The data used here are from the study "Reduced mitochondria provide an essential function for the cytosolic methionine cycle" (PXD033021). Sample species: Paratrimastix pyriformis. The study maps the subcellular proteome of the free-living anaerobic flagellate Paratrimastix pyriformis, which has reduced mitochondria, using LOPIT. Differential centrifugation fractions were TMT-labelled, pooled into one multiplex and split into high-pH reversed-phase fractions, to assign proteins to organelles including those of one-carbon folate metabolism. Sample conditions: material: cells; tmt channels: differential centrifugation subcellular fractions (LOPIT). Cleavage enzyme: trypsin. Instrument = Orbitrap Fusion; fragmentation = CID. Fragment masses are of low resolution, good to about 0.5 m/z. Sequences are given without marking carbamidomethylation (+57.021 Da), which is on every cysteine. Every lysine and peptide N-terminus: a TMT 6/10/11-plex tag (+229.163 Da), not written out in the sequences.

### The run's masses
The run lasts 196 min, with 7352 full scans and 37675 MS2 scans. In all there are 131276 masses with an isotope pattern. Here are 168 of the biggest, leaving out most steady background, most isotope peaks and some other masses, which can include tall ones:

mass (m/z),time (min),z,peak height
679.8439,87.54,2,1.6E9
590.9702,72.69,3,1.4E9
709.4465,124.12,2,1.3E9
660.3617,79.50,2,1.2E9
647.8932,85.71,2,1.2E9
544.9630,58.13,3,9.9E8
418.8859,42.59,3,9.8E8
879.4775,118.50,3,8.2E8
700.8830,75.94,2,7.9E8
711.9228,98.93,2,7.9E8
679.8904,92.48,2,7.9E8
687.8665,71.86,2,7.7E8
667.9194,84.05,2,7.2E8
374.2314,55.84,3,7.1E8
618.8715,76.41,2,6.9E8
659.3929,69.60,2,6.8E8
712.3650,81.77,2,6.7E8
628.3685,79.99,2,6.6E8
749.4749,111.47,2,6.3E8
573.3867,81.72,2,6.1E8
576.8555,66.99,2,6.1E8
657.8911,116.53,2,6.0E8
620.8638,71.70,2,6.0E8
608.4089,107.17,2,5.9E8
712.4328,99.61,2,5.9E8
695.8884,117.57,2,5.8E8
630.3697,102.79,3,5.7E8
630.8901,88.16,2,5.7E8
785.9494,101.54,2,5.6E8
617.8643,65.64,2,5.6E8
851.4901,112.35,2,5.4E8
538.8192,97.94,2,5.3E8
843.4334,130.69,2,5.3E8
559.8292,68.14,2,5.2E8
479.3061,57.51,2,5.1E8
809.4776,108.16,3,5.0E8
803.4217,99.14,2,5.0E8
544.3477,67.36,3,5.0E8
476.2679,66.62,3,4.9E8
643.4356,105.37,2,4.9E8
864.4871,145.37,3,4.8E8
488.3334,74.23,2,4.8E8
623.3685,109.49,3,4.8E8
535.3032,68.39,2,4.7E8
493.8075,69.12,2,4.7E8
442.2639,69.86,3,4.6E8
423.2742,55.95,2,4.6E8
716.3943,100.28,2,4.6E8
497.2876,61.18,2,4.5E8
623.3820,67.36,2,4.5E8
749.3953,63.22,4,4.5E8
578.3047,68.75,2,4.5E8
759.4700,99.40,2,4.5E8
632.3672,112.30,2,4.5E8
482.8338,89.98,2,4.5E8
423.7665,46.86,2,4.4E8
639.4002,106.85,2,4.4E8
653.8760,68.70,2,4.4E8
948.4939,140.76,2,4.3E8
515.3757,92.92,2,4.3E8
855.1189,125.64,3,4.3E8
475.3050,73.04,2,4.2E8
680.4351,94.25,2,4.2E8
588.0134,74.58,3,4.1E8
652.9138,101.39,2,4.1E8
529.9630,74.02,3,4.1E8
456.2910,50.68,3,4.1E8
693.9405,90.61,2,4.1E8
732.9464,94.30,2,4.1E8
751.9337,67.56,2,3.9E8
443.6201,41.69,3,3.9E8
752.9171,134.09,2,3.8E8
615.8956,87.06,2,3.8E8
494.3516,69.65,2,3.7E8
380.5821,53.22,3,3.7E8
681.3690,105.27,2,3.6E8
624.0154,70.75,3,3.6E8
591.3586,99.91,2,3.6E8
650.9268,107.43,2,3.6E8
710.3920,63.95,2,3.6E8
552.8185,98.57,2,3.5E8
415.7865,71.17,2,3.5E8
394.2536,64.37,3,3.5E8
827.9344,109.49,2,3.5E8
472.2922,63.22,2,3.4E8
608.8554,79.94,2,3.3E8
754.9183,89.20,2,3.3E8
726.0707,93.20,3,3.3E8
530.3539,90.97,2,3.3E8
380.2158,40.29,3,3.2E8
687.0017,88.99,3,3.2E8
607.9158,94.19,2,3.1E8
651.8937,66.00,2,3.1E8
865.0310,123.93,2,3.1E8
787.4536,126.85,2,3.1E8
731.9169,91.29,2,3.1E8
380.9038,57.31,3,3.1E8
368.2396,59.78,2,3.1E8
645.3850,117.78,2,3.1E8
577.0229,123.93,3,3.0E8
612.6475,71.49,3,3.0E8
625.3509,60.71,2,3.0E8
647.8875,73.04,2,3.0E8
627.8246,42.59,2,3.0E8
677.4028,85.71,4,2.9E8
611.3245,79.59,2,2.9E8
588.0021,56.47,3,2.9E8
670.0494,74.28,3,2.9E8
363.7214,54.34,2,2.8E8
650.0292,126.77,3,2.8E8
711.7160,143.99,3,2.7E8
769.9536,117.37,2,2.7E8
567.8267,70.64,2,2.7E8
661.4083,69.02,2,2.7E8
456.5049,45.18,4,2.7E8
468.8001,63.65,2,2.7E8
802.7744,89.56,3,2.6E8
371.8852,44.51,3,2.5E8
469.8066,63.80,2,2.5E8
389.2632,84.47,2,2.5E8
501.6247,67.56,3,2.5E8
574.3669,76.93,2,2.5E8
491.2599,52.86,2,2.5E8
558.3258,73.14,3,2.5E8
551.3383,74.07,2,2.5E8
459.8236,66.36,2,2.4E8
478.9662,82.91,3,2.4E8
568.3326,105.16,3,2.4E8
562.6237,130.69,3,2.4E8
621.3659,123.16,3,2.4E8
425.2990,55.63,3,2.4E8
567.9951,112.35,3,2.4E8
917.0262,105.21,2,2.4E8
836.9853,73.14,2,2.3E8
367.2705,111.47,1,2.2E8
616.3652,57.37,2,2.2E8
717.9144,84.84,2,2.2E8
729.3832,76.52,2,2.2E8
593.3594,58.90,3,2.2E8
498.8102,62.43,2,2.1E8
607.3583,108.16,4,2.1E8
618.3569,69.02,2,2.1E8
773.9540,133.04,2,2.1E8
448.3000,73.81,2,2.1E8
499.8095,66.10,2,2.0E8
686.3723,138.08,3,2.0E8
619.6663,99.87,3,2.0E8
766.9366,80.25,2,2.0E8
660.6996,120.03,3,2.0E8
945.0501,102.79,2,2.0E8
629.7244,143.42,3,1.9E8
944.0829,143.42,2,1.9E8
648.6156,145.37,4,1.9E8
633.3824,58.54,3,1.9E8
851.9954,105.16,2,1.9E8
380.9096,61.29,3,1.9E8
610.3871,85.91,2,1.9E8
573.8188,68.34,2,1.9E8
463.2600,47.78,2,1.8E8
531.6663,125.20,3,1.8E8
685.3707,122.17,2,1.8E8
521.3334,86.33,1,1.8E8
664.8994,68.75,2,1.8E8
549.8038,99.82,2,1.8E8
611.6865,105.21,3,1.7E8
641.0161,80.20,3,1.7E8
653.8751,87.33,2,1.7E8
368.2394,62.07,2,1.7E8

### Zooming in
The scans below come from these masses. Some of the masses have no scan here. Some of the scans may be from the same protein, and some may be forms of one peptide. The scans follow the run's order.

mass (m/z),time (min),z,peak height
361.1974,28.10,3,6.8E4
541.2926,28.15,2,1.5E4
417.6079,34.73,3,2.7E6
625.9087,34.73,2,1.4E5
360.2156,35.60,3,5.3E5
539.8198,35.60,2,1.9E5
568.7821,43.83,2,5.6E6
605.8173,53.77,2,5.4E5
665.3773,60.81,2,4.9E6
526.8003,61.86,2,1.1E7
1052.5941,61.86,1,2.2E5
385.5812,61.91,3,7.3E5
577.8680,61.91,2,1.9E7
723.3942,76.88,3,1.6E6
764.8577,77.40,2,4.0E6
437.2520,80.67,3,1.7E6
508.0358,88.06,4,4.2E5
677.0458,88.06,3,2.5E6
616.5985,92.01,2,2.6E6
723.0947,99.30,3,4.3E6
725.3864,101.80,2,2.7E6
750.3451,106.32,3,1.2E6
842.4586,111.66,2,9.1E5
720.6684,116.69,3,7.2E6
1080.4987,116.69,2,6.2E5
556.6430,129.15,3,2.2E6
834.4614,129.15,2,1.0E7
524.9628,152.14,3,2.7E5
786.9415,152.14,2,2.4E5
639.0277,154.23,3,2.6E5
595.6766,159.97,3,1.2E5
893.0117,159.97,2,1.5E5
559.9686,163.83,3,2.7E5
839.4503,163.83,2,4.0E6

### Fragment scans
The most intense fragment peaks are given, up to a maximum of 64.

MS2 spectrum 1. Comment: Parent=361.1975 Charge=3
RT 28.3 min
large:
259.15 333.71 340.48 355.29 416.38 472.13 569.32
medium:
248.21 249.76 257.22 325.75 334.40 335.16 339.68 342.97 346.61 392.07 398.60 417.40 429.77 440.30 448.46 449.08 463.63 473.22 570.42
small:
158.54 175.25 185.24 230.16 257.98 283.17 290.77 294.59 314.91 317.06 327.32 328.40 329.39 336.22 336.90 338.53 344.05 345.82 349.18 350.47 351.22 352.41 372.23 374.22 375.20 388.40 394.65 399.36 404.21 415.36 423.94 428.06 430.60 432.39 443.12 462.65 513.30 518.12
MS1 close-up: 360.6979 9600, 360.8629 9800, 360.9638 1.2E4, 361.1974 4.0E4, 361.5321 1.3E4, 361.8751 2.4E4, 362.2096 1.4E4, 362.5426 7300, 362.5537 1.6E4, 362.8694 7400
Marked peaks: 335.16 = y2+ +CR | 472.13 = y3+ +H | 569.32 = y4+ +P | 333.71 = y5++ +P | 416.38 = b2+ +SV | 513.30 = b3+ +P | 257.22 = b3++ | 355.29 = precursor-H2O+++ | 417.40 = b2+ iso1 | 473.22 = y3+ iso1 | 570.42 = y4+ iso1
What it could be:
* SVPPHCR - 85%
From: Vault protein inter-alpha-trypsin domain (PAPYR_5583, A0ABQ8ULP1)

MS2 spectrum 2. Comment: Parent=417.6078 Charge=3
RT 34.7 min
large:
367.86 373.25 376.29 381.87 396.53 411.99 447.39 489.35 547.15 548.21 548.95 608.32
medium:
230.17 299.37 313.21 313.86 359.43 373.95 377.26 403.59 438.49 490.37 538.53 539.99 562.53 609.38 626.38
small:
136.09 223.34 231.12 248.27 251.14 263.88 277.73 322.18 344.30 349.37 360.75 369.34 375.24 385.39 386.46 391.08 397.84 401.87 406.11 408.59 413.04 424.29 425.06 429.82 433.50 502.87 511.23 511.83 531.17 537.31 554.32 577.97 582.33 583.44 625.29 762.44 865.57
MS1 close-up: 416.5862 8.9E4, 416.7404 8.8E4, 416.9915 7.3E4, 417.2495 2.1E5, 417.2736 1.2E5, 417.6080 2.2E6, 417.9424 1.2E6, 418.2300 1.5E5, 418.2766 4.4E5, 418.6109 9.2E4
Marked peaks: 376.29 = y1+ +K | 489.35 = y2+ +I | 626.38 = y3+ +H | 349.37 = y4++ +A | 865.57 = y6+ +PA | 433.50 = y6++ | 386.46 = b1+ +R | 554.32 = b3+ +PA | 625.29 = b4+ +A | 313.21 = b4++ | 762.44 = b5+ +H | 381.87 = b5++ | 438.49 = b6++ +I | 537.31 = b3-NH3+ | 608.32 = y3-H2O+ or b4-NH3+ | 411.99 = precursor-H2O+++ | 377.26 = y1+ iso1 | 490.37 = y2+ iso1
What it could be:
* RPAAHIK - 98%
From: Ribosome production factor 1 (PAPYR_6219, A0ABQ8UI52)

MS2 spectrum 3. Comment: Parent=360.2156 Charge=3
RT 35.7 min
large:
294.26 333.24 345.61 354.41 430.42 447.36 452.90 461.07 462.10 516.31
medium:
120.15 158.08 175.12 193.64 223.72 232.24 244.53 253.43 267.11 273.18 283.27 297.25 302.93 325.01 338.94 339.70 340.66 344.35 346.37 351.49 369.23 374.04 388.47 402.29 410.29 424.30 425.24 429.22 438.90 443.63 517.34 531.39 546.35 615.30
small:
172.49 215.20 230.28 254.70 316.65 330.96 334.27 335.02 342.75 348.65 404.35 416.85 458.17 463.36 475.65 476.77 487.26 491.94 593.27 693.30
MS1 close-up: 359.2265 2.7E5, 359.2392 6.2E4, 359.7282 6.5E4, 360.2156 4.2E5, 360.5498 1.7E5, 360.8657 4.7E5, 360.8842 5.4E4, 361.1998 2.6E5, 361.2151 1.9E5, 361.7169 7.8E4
Marked peaks: 175.12 = y1+ +R | 232.24 = y2+ +G | 333.24 = y3+ +T | 447.36 = y4+ +N | 546.35 = y5+ +V | 693.30 = y6+ +F | 193.64 = b1++ +R | 374.04 = b4++ +FVN | 452.90 = b6++ +TG | 516.31 = b2-NH3+ | 354.41 = precursor-H2O+++ | 120.15 = immonium F | 517.34 = b2-NH3+ iso1
What it could be:
* RFVNTGR - 99%
From: RNA helicase (PAPYR_24, A0ABQ8UVD2)

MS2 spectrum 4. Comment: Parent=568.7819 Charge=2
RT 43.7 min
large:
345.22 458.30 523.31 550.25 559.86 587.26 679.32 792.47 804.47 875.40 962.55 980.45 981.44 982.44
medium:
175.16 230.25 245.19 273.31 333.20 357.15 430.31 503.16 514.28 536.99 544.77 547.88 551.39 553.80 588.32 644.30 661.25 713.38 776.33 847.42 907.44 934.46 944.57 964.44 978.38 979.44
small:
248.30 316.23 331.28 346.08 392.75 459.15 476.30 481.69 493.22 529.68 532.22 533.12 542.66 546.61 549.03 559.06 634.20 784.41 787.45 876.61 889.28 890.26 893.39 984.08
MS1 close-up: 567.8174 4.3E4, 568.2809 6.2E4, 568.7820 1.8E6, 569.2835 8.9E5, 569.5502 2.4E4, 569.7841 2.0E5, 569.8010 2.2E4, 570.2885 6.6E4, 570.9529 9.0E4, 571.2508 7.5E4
Marked peaks: 175.16 = y1+ +R | 333.20 = y3+ +AS | 493.22 = y4+ +C | 550.25 = y5+ +G | 679.32 = y6+ +E | 792.47 = y7+ +L | 345.22 = b1+ +D | 458.30 = b2+ +L | 587.26 = b3+ +E | 644.30 = b4+ +G | 804.47 = b5+ +C | 875.40 = b6+ +A | 962.55 = b7+ +S | 245.19 = y2-NH3+ | 316.23 = y3-NH3+ | 476.30 = y4-NH3+ | 532.22 = y5-H2O+ | 661.25 = y6-H2O+ | 430.31 = a2+ | 847.42 = a6+ | 934.46 = a7+ | 559.86 = precursor-H2O++ | 459.15 = b2+ iso1 | 551.39 = y5+ iso1 | 588.32 = b3+ iso1
What it could be:
* DLEGCASR - 99%
From: Ribosome production factor 1 (PAPYR_6219, A0ABQ8UI52)

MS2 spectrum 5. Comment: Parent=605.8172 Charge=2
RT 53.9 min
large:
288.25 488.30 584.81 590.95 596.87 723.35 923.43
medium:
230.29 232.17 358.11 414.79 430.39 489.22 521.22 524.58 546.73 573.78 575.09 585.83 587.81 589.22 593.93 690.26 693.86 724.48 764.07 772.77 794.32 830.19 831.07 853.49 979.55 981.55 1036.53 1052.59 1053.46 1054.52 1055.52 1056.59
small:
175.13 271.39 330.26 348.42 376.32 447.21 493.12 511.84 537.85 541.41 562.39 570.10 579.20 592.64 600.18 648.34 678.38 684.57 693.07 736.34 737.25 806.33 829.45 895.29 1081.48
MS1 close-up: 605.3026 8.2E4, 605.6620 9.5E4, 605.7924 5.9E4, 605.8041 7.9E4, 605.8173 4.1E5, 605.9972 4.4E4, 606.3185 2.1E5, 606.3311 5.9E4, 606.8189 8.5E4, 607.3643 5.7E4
Marked peaks: 175.13 = y1+ +R | 288.25 = y2+ +L | 488.30 = y4+ +AE | 690.26 = y6+ +SD | 853.49 = y7+ +Y | 358.11 = b1+ +Q | 521.22 = b2+ +Y | 723.35 = b4+ +SD | 794.32 = b5+ +A | 923.43 = b6+ +E | 1036.53 = b7+ +L | 330.26 = a1+ | 596.87 = precursor-H2O++ | 489.22 = y4+ iso1 | 724.48 = b4+ iso1
What it could be:
* QYSDAELR - 98%
From: Uncharacterized protein (PAPYR_10769, A0ABQ8U7W0)

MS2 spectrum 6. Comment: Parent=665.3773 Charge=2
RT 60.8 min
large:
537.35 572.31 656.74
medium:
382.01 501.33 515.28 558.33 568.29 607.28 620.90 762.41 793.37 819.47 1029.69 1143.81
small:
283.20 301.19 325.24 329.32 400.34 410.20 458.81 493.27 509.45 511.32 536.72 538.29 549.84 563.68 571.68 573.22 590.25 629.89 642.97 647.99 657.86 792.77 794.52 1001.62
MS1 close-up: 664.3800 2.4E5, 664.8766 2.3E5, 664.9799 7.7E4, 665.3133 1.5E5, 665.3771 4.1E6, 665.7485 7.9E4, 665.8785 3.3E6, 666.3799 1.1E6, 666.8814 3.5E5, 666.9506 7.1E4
Marked peaks: 301.19 = y3+ +NPA | 511.32 = y5+ +PI | 568.29 = y6+ +G | 793.37 = y8+ +PQ | 501.33 = y10++ +AH | 400.34 = b2+ +VA | 537.35 = b3+ +H | 762.41 = b5+ +PQ | 819.47 = b6+ +G | 1029.69 = b8+ +PI | 515.28 = b8++ | 1143.81 = b9+ +N | 572.31 = b9++ | 620.90 = b10++ +P | 283.20 = y3-H2O+ | 509.45 = a3+ | 656.74 = precursor-H2O++ | 538.29 = b3+ iso1 | 794.52 = y8+ iso1
What it could be:
* VAHPQGPINPA - 99%
From: Ribosome production factor 1 (PAPYR_6219, A0ABQ8UI52)

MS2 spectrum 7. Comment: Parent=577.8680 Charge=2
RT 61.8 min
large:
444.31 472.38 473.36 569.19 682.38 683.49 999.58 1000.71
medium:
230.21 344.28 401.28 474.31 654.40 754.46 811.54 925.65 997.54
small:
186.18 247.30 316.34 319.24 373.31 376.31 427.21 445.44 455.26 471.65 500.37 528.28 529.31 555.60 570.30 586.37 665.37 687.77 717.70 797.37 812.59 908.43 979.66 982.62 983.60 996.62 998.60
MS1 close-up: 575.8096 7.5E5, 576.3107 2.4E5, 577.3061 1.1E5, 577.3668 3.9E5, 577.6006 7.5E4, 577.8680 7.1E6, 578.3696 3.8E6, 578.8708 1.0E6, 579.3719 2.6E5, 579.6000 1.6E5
Marked peaks: 376.31 = y1+ +K | 473.36 = y2+ +P | 586.37 = y3+ +L | 683.49 = y4+ +P | 754.46 = y5+ +A | 811.54 = y6+ +G | 344.28 = b1+ +N | 401.28 = b2+ +G | 472.38 = b3+ +A | 682.38 = b5+ +PL | 455.26 = b3-NH3+ | 665.37 = b5-NH3+ | 316.34 = a1+ | 373.31 = a2+ | 444.31 = a3+ | 654.40 = a5+ | 569.19 = precursor-H2O++ | 474.31 = y2+ iso1 | 812.59 = y6+ iso1
What it could be:
* NGAPLPK - 99%
From: Ribosome production factor 1 (PAPYR_6219, A0ABQ8UI52)

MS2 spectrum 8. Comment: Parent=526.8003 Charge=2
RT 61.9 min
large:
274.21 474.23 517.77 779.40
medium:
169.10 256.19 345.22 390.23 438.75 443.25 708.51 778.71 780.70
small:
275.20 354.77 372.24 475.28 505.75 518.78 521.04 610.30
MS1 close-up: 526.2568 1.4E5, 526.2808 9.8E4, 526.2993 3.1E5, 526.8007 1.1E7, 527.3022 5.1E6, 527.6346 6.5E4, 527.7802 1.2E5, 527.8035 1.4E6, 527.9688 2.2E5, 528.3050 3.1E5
Marked peaks: 274.21 = y3+ +PAS | 345.22 = y4+ +A | 610.30 = y7+ +PPA | 372.24 = b2+ +AA | 443.25 = b3+ +A | 708.51 = b6+ +PPA | 779.40 = b7+ +A | 256.19 = y3-H2O+ | 517.77 = precursor-H2O++
What it could be:
* AAAPPAAPAS - 90%
From: Small nuclear ribonucleoprotein E (PAPYR_3546, A0ABQ8US44)

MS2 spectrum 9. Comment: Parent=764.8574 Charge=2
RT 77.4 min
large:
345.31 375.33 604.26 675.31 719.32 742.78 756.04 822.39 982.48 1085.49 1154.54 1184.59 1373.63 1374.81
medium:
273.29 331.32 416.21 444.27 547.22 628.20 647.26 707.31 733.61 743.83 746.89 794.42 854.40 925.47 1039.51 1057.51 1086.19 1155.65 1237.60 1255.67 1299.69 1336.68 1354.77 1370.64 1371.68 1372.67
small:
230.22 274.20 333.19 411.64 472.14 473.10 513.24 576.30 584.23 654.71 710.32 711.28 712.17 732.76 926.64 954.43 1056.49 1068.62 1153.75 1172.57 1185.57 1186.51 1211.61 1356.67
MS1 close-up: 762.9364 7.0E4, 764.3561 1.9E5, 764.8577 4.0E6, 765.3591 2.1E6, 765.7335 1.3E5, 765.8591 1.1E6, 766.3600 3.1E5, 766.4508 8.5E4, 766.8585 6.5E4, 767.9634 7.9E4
Marked peaks: 375.33 = y3+ +TVR | 547.22 = y5+ +GD | 707.31 = y6+ +C | 854.40 = y7+ +F | 925.47 = y8+ +A | 1085.49 = y9+ +C | 1184.59 = y10+ +V | 345.31 = b1+ +D | 444.27 = b2+ +V | 604.26 = b3+ +C | 675.31 = b4+ +A | 822.39 = b5+ +F | 982.48 = b6+ +C | 1039.51 = b7+ +G | 1154.54 = b8+ +D | 1255.67 = b9+ +T | 1354.77 = b10+ +V | 1068.62 = y9-NH3+ | 1237.60 = b9-H2O+ | 1336.68 = b10-H2O+ | 416.21 = a2+ | 576.30 = a3+ | 647.26 = a4+ | 794.42 = a5+ | 954.43 = a6+ | 756.04 = precursor-H2O++ | 926.64 = y8+ iso1 | 1155.65 = b8+ iso1 | 1185.57 = y10+ iso1
What it could be:
* DVCAFCGDTVR - 99%
From: RNA helicase (PAPYR_24, A0ABQ8UVD2)

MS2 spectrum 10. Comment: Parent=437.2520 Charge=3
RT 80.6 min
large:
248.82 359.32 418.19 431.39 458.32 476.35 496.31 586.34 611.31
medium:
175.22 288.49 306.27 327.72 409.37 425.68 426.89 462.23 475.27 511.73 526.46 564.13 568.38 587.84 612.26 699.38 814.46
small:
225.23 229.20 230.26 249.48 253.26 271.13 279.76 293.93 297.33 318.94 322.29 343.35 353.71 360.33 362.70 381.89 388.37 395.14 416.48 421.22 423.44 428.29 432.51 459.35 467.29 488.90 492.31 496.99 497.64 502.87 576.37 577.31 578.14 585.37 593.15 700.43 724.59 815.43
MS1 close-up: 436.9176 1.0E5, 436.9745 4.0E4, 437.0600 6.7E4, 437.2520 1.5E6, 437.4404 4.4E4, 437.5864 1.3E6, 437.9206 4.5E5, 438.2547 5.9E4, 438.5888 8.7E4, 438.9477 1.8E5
Marked peaks: 175.22 = y1+ +R | 611.31 = y5+ | 306.27 = y5++ | 362.70 = y6++ +L | 426.89 = y7++ +Q | 476.35 = y8++ +V | 359.32 = b1+ +E | 458.32 = b2+ +V | 586.34 = b3+ +Q | 699.38 = b4+ +L | 511.73 = b7++ +HGE | 431.39 = precursor-H2O+++ | 360.33 = b1+ iso1 | 459.35 = b2+ iso1 | 612.26 = y5+ iso1 | 700.43 = b4+ iso1
What it could be:
* EVQLHGEIR - 75%
* EVQIHGEIR - 20%
I/L variants: identical fragment masses.
From: Uncharacterized protein (PAPYR_10769, A0ABQ8U7W0)

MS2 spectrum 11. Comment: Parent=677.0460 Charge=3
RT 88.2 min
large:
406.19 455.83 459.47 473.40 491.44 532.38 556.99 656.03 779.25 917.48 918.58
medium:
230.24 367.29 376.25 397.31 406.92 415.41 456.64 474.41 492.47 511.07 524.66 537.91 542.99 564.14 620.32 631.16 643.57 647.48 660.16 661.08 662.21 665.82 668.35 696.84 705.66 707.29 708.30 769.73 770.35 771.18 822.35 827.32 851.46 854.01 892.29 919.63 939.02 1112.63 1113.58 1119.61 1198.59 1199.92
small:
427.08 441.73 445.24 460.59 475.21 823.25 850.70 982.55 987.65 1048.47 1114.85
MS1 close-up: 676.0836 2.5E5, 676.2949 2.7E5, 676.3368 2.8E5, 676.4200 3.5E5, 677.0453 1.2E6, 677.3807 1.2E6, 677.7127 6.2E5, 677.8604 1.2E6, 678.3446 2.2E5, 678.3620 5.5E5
Marked peaks: 376.25 = y1+ +K | 473.40 = y2+ +P | 620.32 = y3+ +M(+15.99) | 707.29 = y4+ +S | 917.48 = y6+ +PI | 459.47 = y6++ | 1048.47 = y7+ +M | 524.66 = y7++ | 1119.61 = y8+ +A | 406.19 = b5++ | 455.83 = b6++ +V | 491.44 = b7++ +A | 1112.63 = b8+ +M | 556.99 = b8++ | 662.21 = b10++ +PI | 705.66 = b11++ +S | 779.25 = b12++ +M(+15.99) | 827.32 = b13++ +P | 474.41 = y2+ iso1 | 918.58 = y6+ iso1 | 1113.58 = b8+ iso1
What it could be:
* TEITHVAMPISM(+15.99)PK - 99%
From: Ribosome production factor 1 (PAPYR_6219, A0ABQ8UI52)

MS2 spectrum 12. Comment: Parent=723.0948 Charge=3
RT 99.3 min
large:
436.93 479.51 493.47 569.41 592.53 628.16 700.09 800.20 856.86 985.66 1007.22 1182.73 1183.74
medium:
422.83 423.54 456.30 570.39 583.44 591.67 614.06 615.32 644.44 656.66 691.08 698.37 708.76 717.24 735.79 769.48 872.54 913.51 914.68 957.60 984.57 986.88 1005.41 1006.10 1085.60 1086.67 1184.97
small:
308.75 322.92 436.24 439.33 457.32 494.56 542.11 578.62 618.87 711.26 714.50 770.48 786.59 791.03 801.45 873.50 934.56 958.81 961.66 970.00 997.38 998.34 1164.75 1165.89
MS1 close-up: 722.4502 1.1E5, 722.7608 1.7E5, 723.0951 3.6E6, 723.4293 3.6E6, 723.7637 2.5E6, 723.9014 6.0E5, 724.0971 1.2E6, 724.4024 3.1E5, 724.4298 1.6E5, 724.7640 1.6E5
Marked peaks: 456.30 = y4+ | 569.41 = y5+ +I | 698.37 = y6+ +E | 769.48 = y7+ +A | 913.51 = y9+ +GS | 984.57 = y10+ +A | 1085.60 = y11+ +T | 1182.73 = y12+ +P | 591.67 = y12++ | 644.44 = b2+ +GK | 872.54 = b4+ +PM | 436.93 = b4++ | 985.66 = b5+ +I | 1183.74 = b7+ +PT | 628.16 = b8++ +A | 656.66 = b9++ +G | 700.09 = b10++ +S | 800.20 = b12++ +AE | 856.86 = b13++ +I | 961.66 = b15++ +PL | 439.33 = y4-NH3+ | 717.24 = precursor-H2O+++ | 770.48 = y7+ iso1 | 873.50 = b4+ iso1 | 1086.67 = y11+ iso1
What it could be:
* GKPMIPTAGSAEIPLAR - 99%
From: Vault protein inter-alpha-trypsin domain (PAPYR_5583, A0ABQ8ULP1)

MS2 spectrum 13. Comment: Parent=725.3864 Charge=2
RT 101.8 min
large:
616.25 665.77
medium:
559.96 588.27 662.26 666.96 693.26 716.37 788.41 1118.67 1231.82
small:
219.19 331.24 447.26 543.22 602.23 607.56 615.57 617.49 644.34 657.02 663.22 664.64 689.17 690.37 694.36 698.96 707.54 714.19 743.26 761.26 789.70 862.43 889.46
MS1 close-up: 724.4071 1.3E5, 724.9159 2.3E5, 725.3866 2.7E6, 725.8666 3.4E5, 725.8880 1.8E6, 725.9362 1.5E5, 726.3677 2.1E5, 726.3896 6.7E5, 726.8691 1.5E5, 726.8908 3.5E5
Marked peaks: 219.19 = y2+ +VT | 447.26 = y4+ +DI | 662.26 = y6+ +TN | 862.43 = y8+ +TV | 588.27 = b4+ | 689.17 = b5+ +T | 788.41 = b6+ +V | 889.46 = b7+ +T | 1118.67 = b9+ +ND | 1231.82 = b10+ +I | 543.22 = y5-H2O+ | 644.34 = y6-H2O+ | 716.37 = precursor-H2O++ | 663.22 = y6+ iso1
What it could be:
* GDSVTVTNDIVT - 99%
From: Ribosome production factor 1 (PAPYR_6219, A0ABQ8UI52)

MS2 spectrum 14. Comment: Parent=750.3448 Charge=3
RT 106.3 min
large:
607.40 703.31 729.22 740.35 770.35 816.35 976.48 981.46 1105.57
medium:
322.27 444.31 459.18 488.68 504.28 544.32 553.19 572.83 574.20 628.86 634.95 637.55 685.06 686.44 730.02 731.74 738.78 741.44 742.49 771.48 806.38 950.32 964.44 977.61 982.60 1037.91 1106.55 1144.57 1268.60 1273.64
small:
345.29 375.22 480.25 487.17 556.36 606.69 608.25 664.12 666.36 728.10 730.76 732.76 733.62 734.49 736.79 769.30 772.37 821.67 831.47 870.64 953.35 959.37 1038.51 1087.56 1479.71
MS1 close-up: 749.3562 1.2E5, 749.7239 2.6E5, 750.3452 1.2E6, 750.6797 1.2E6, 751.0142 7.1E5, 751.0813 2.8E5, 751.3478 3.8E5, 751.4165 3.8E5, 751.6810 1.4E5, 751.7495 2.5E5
Marked peaks: 322.27 = y2+ +FR | 459.18 = y3+ +H | 574.20 = y4+ +D | 703.31 = y5+ +E | 816.35 = y6+ +L | 976.48 = y7+ +C | 488.68 = y7++ | 1105.57 = y8+ +E | 553.19 = y8++ | 1268.60 = y9+ +Y | 634.95 = y9++ | 1479.71 = y11+ +PN | 740.35 = y11++ | 345.29 = b1+ +D | 444.31 = b2+ +V | 607.40 = b3+ +Y | 770.35 = b4+ +Y | 981.46 = b6+ +PN | 1144.57 = b7+ +Y | 572.83 = b7++ | 1273.64 = b8+ +E | 637.55 = b8++ | 1037.91 = b14++ | 556.36 = y4-H2O+ | 959.37 = y7-NH3+ | 731.74 = y11-H2O++ or y11-NH3++ | 964.44 = b13++ or b6-NH3+ | 608.25 = b3+ iso1 | 771.48 = b4+ iso1 | 977.61 = y7+ iso1 | 982.60 = b6+ iso1 | 1106.55 = y8+ iso1
What it could be:
* DVYYPNYECLEDHFR - 99%
From: Zinc finger protein (PAPYR_4859, A0ABQ8UP74)

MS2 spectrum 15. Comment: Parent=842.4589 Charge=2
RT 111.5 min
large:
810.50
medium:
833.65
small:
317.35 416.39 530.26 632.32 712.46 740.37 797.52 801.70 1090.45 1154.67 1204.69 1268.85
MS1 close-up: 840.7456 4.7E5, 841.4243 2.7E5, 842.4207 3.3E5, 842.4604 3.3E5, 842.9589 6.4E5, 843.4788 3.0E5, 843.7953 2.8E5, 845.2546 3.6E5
Marked peaks: 1154.67 = y9+ | 317.35 = b1+ +S | 416.39 = b2+ +V | 530.26 = b3+ +N | 833.65 = precursor-H2O++
What it could be:
* SVNPIM(+15.99)TQFFVR - 90%
From: Ribosome production factor 1 (PAPYR_6219, A0ABQ8UI52)

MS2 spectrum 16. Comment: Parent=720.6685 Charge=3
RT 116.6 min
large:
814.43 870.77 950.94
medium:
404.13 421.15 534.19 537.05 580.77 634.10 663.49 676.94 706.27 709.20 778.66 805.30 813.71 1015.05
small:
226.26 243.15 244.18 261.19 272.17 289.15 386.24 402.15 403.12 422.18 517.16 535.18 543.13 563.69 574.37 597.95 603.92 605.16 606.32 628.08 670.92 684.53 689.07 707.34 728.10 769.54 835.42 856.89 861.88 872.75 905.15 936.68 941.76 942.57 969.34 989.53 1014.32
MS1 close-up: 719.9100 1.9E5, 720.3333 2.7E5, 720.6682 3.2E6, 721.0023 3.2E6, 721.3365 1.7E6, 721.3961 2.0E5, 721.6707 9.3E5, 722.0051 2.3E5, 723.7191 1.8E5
Marked peaks: 261.19 = y2+ +QN | 421.15 = y3+ +C | 534.19 = y4+ +L | 605.16 = y5+ +A | 706.27 = y6+ +T | 805.30 = b5+ | 663.49 = b10++ | 778.66 = b12++ +ET | 813.71 = b13++ +A | 870.77 = b14++ +L | 950.94 = b15++ +C | 404.13 = y3-NH3+ | 422.18 = y3+ iso1 | 535.18 = y4+ iso1 | 707.34 = y6+ iso1
What it could be:
* EDAEMIAHQAETALCQN - 99%
From: Ribosome production factor 1 (PAPYR_6219, A0ABQ8UI52)

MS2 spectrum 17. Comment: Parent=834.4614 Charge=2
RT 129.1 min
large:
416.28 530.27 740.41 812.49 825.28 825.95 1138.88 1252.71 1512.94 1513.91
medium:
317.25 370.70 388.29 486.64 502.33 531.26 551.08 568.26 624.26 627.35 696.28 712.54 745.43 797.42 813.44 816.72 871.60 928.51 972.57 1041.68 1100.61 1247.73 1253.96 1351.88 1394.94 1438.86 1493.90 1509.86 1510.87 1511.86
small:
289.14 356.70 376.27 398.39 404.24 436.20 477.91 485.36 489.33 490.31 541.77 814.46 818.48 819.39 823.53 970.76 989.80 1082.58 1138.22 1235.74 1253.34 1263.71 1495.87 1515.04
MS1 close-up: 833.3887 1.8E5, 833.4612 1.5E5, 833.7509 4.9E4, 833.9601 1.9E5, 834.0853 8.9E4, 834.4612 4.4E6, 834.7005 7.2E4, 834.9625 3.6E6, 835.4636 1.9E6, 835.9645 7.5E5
Relative to scan 15, this peptide measures about 15.99 Da lighter. The peaks in common include that scan's b1+, b2+ and b3+. Moved by the same mass: that scan's y9+ to 1138.88.
Marked peaks: 568.26 = y4+ | 696.28 = y5+ +Q | 797.42 = y6+ +T | 928.51 = y7+ +M | 1041.68 = y8+ +I | 1138.88 = y9+ +P | 1252.71 = y10+ +N | 1351.88 = y11+ +V | 317.25 = b1+ +S | 416.28 = b2+ +V | 530.27 = b3+ +N | 627.35 = b4+ +P | 740.41 = b5+ +I | 871.60 = b6+ +M | 972.57 = b7+ +T | 1100.61 = b8+ +Q | 1247.73 = b9+ +F | 1394.94 = b10+ +F | 1493.90 = b11+ +V | 404.24 = y3-NH3+ | 1235.74 = y10-NH3+ | 398.39 = b2-H2O+ | 1082.58 = b8-H2O+ | 289.14 = a1+ | 388.29 = a2+ | 502.33 = a3+ | 712.54 = a5+ | 825.28 = precursor-H2O++ | 531.26 = b3+ iso1
What it could be:
* SVNPIMTQFFVR - 99%
From: Ribosome production factor 1 (PAPYR_6219, A0ABQ8UI52)

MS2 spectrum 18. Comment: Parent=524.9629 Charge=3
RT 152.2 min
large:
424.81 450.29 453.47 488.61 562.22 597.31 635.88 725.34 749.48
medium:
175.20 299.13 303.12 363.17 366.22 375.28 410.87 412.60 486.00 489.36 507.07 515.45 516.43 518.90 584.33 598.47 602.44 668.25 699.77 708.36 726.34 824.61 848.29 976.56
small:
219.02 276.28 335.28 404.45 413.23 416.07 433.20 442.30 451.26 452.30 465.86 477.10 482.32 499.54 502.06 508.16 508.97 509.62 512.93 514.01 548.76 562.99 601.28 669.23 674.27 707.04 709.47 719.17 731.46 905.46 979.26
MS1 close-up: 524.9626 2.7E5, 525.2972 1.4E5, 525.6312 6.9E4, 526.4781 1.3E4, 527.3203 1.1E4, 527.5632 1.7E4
Marked peaks: 175.20 = y1+ +R | 303.12 = y2+ +Q | 450.29 = y3+ +F | 597.31 = y4+ +F | 668.25 = y5+ +A | 725.34 = y6+ +G | 363.17 = y6++ | 824.61 = y7+ +V | 412.60 = y7++ | 515.45 = b3+ +SVV | 602.44 = b4+ +S | 749.48 = b5+ +F | 375.28 = b5++ | 424.81 = b6++ +V | 905.46 = b7+ +G | 453.47 = b7++ | 976.56 = b8+ +A | 488.61 = b8++ | 562.22 = b9++ +F | 635.88 = b10++ +F | 708.36 = y6-NH3+ | 584.33 = b4-H2O+ | 731.46 = b5-H2O+ | 451.26 = y3+ iso1 | 598.47 = y4+ iso1 | 669.23 = y5+ iso1 | 709.47 = y6-NH3+ iso1 | 726.34 = y6+ iso1
What it could be:
* SVVSFVGAFFQR - 99%
From: Ribosome production factor 1 (PAPYR_6219, A0ABQ8UI52)

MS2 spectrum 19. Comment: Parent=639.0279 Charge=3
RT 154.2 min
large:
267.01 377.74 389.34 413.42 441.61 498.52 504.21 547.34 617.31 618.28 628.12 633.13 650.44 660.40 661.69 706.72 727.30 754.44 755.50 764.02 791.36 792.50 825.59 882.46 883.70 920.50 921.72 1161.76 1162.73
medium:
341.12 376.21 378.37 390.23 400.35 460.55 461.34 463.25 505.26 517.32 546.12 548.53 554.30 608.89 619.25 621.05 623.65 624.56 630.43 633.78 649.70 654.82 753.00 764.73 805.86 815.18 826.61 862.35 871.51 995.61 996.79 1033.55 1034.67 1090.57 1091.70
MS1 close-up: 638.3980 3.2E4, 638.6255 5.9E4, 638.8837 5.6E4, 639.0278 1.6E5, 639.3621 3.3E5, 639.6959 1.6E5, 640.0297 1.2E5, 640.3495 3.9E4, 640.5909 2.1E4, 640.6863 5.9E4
Marked peaks: 389.34 = y3+ +TIR | 504.21 = y4+ +D | 617.31 = y5+ +L | 754.44 = y6+ +H | 377.74 = y6++ | 825.59 = y7+ +A | 413.42 = y7++ | 882.46 = y8+ +G | 441.61 = y8++ | 995.61 = y9+ +L | 498.52 = y9++ | 628.12 = y11++ +ME | 400.35 = b2+ +LG | 547.34 = b3+ +F | 660.40 = b4+ +L | 791.36 = b5+ +M | 920.50 = b6+ +E | 460.55 = b6++ | 1033.55 = b7+ +L | 517.32 = b7++ | 1090.57 = b8+ +G | 546.12 = b8++ | 1161.76 = b9+ +A | 649.70 = b10++ +H | 706.72 = b11++ +L | 764.02 = b12++ +D | 633.13 = precursor-H2O+++ | 390.23 = y3+ iso1 | 505.26 = y4+ iso1 | 548.53 = b3+ iso1 | 618.28 = y5+ iso1 | 755.50 = y6+ iso1 | 792.50 = b5+ iso1 | 826.61 = y7+ iso1 | 1091.70 = b8+ iso1 | 1162.73 = b9+ iso1
What it could be:
* LGFLMELGAHLDTIR - 99%
From: Vault protein inter-alpha-trypsin domain (PAPYR_5583, A0ABQ8ULP1)

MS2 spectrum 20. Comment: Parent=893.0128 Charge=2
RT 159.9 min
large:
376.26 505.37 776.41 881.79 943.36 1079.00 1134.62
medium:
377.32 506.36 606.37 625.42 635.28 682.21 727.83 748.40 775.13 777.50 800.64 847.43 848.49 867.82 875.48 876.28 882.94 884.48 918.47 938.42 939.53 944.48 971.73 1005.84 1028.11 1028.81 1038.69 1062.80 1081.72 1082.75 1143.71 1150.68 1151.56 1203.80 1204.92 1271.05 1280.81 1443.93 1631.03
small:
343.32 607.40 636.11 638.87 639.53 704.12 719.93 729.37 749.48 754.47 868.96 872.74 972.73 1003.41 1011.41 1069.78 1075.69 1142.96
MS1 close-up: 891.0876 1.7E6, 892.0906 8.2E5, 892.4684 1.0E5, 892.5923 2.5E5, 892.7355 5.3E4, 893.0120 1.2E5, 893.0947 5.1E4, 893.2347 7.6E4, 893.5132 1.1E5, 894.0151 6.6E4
Marked peaks: 938.42 = y8+ | 343.32 = b1+ +L | 635.28 = b3+ +YE | 748.40 = b4+ +L | 847.43 = b5+ +V | 1081.72 = b7+ +YA
What it could be:
* LYELVYAPLFATR - 85%
From: Flagellar associated protein (PAPYR_9295, A0ABQ8U8S0)

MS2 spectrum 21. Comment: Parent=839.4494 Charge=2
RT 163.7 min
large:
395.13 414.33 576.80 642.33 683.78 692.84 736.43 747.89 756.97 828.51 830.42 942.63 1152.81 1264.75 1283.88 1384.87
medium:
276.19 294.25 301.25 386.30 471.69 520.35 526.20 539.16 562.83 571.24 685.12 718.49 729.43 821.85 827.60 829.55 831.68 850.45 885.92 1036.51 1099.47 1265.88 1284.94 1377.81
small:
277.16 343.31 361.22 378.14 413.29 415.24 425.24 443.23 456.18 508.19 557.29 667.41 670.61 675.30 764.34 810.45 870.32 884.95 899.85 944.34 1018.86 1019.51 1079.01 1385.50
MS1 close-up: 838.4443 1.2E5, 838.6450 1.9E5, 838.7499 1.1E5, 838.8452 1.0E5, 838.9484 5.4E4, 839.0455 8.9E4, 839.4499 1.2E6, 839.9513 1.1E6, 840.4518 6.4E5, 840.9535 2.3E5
Marked peaks: 294.25 = y2+ +QF | 395.13 = y3+ +T | 526.20 = y4+ +M | 736.43 = y6+ +PI | 850.45 = y7+ +N | 1036.51 = y9+ +SV | 1264.75 = y11+ +PM | 1377.81 = y12+ +L | 301.25 = b1+ +A | 414.33 = b2+ +L | 642.33 = b4+ +PM | 729.43 = b5+ +S | 828.51 = b6+ +V | 942.63 = b7+ +N | 1152.81 = b9+ +PI | 1283.88 = b10+ +M | 1384.87 = b11+ +T | 276.19 = y2-H2O+ | 378.14 = y3-NH3+ | 508.19 = y4-H2O+ | 718.49 = y6-H2O+ | 1019.51 = y9-NH3+ | 810.45 = b6-H2O+ | 386.30 = a2+ | 830.42 = precursor-H2O++ | 415.24 = b2+ iso1 | 829.55 = b6+ iso1 | 1265.88 = y11+ iso1 | 1284.94 = b10+ iso1
What it could be:
* ALPMSVNPIMTQF - 99%
From: Ribosome production factor 1 (PAPYR_6219, A0ABQ8UI52)

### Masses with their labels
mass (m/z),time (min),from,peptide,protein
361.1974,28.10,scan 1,SVPPHCR,Vault protein inter-alpha-trypsin domain (A0ABQ8ULP1)
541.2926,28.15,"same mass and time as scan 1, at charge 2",SVPPHCR,Vault protein inter-alpha-trypsin domain (A0ABQ8ULP1)
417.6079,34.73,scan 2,RPAAHIK,Ribosome production factor 1 (A0ABQ8UI52)
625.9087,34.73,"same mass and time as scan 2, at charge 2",RPAAHIK,Ribosome production factor 1 (A0ABQ8UI52)
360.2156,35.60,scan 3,RFVNTGR,RNA helicase (A0ABQ8UVD2)
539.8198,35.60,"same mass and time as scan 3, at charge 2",RFVNTGR,RNA helicase (A0ABQ8UVD2)
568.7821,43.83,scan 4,DLEGCASR,Ribosome production factor 1 (A0ABQ8UI52)
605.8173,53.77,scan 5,QYSDAELR,Uncharacterized protein (A0ABQ8U7W0)
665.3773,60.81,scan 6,VAHPQGPINPA,Ribosome production factor 1 (A0ABQ8UI52)
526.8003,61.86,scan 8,AAAPPAAPAS,Small nuclear ribonucleoprotein E (A0ABQ8US44)
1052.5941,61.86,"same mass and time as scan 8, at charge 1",AAAPPAAPAS,Small nuclear ribonucleoprotein E (A0ABQ8US44)
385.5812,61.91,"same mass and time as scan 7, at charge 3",NGAPLPK,Ribosome production factor 1 (A0ABQ8UI52)
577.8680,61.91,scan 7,NGAPLPK,Ribosome production factor 1 (A0ABQ8UI52)
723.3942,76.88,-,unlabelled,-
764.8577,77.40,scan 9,DVCAFCGDTVR,RNA helicase (A0ABQ8UVD2)
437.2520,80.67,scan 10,EVQLHGEIR (I or L uncertain),Uncharacterized protein (A0ABQ8U7W0)
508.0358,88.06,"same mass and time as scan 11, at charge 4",TEITHVAMPISM(+15.99)PK,Ribosome production factor 1 (A0ABQ8UI52)
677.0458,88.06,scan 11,TEITHVAMPISM(+15.99)PK,Ribosome production factor 1 (A0ABQ8UI52)
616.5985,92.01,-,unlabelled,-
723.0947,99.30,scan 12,GKPMIPTAGSAEIPLAR,Vault protein inter-alpha-trypsin domain (A0ABQ8ULP1)
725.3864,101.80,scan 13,GDSVTVTNDIVT,Ribosome production factor 1 (A0ABQ8UI52)
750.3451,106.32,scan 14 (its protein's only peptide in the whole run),DVYYPNYECLEDHFR,Zinc finger protein (A0ABQ8UP74) (rests on one peptide)
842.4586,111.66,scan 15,SVNPIM(+15.99)TQFFVR,Ribosome production factor 1 (A0ABQ8UI52)
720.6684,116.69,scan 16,EDAEMIAHQAETALCQN,Ribosome production factor 1 (A0ABQ8UI52)
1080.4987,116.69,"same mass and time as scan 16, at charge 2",EDAEMIAHQAETALCQN,Ribosome production factor 1 (A0ABQ8UI52)
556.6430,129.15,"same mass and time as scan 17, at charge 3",SVNPIMTQFFVR,Ribosome production factor 1 (A0ABQ8UI52)
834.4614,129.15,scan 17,SVNPIMTQFFVR,Ribosome production factor 1 (A0ABQ8UI52)
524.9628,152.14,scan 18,SVVSFVGAFFQR,Ribosome production factor 1 (A0ABQ8UI52)
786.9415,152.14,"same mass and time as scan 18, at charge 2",SVVSFVGAFFQR,Ribosome production factor 1 (A0ABQ8UI52)
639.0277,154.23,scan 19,LGFLMELGAHLDTIR,Vault protein inter-alpha-trypsin domain (A0ABQ8ULP1)
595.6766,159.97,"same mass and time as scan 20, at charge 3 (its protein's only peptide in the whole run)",LYELVYAPLFATR,Flagellar associated protein (A0ABQ8U8S0) (rests on one peptide)
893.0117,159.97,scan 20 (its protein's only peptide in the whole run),LYELVYAPLFATR,Flagellar associated protein (A0ABQ8U8S0) (rests on one peptide)
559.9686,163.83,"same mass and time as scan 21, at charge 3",ALPMSVNPIMTQF,Ribosome production factor 1 (A0ABQ8UI52)
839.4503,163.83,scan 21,ALPMSVNPIMTQF,Ribosome production factor 1 (A0ABQ8UI52)

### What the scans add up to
- Scans 1, 12 and 19: 3 peptides of Vault protein inter-alpha-trypsin domain (PAPYR_5583, A0ABQ8ULP1). These scans cover residues 16-32, 138-152 and 303-309 of its 975 residues.
- Scans 2, 4, 6, 7, 11, 13, 15, 16, 17, 18 and 21: 10 peptides of Ribosome production factor 1 (PAPYR_6219, A0ABQ8UI52). These scans cover residues 785-801, 1138-1148, 1176-1182, 1262-1273, 1287-1302, 1323-1343 and 1427-1446 of its 1488 residues.
- Scans 3 and 9: 2 peptides of RNA helicase (PAPYR_24, A0ABQ8UVD2). These scans cover residues 96-106 and 801-807 of its 863 residues.
- Scans 5 and 10: 2 peptides of Uncharacterized protein (PAPYR_10769, A0ABQ8U7W0). These scans cover residues 489-496 and 519-527 of its 660 residues.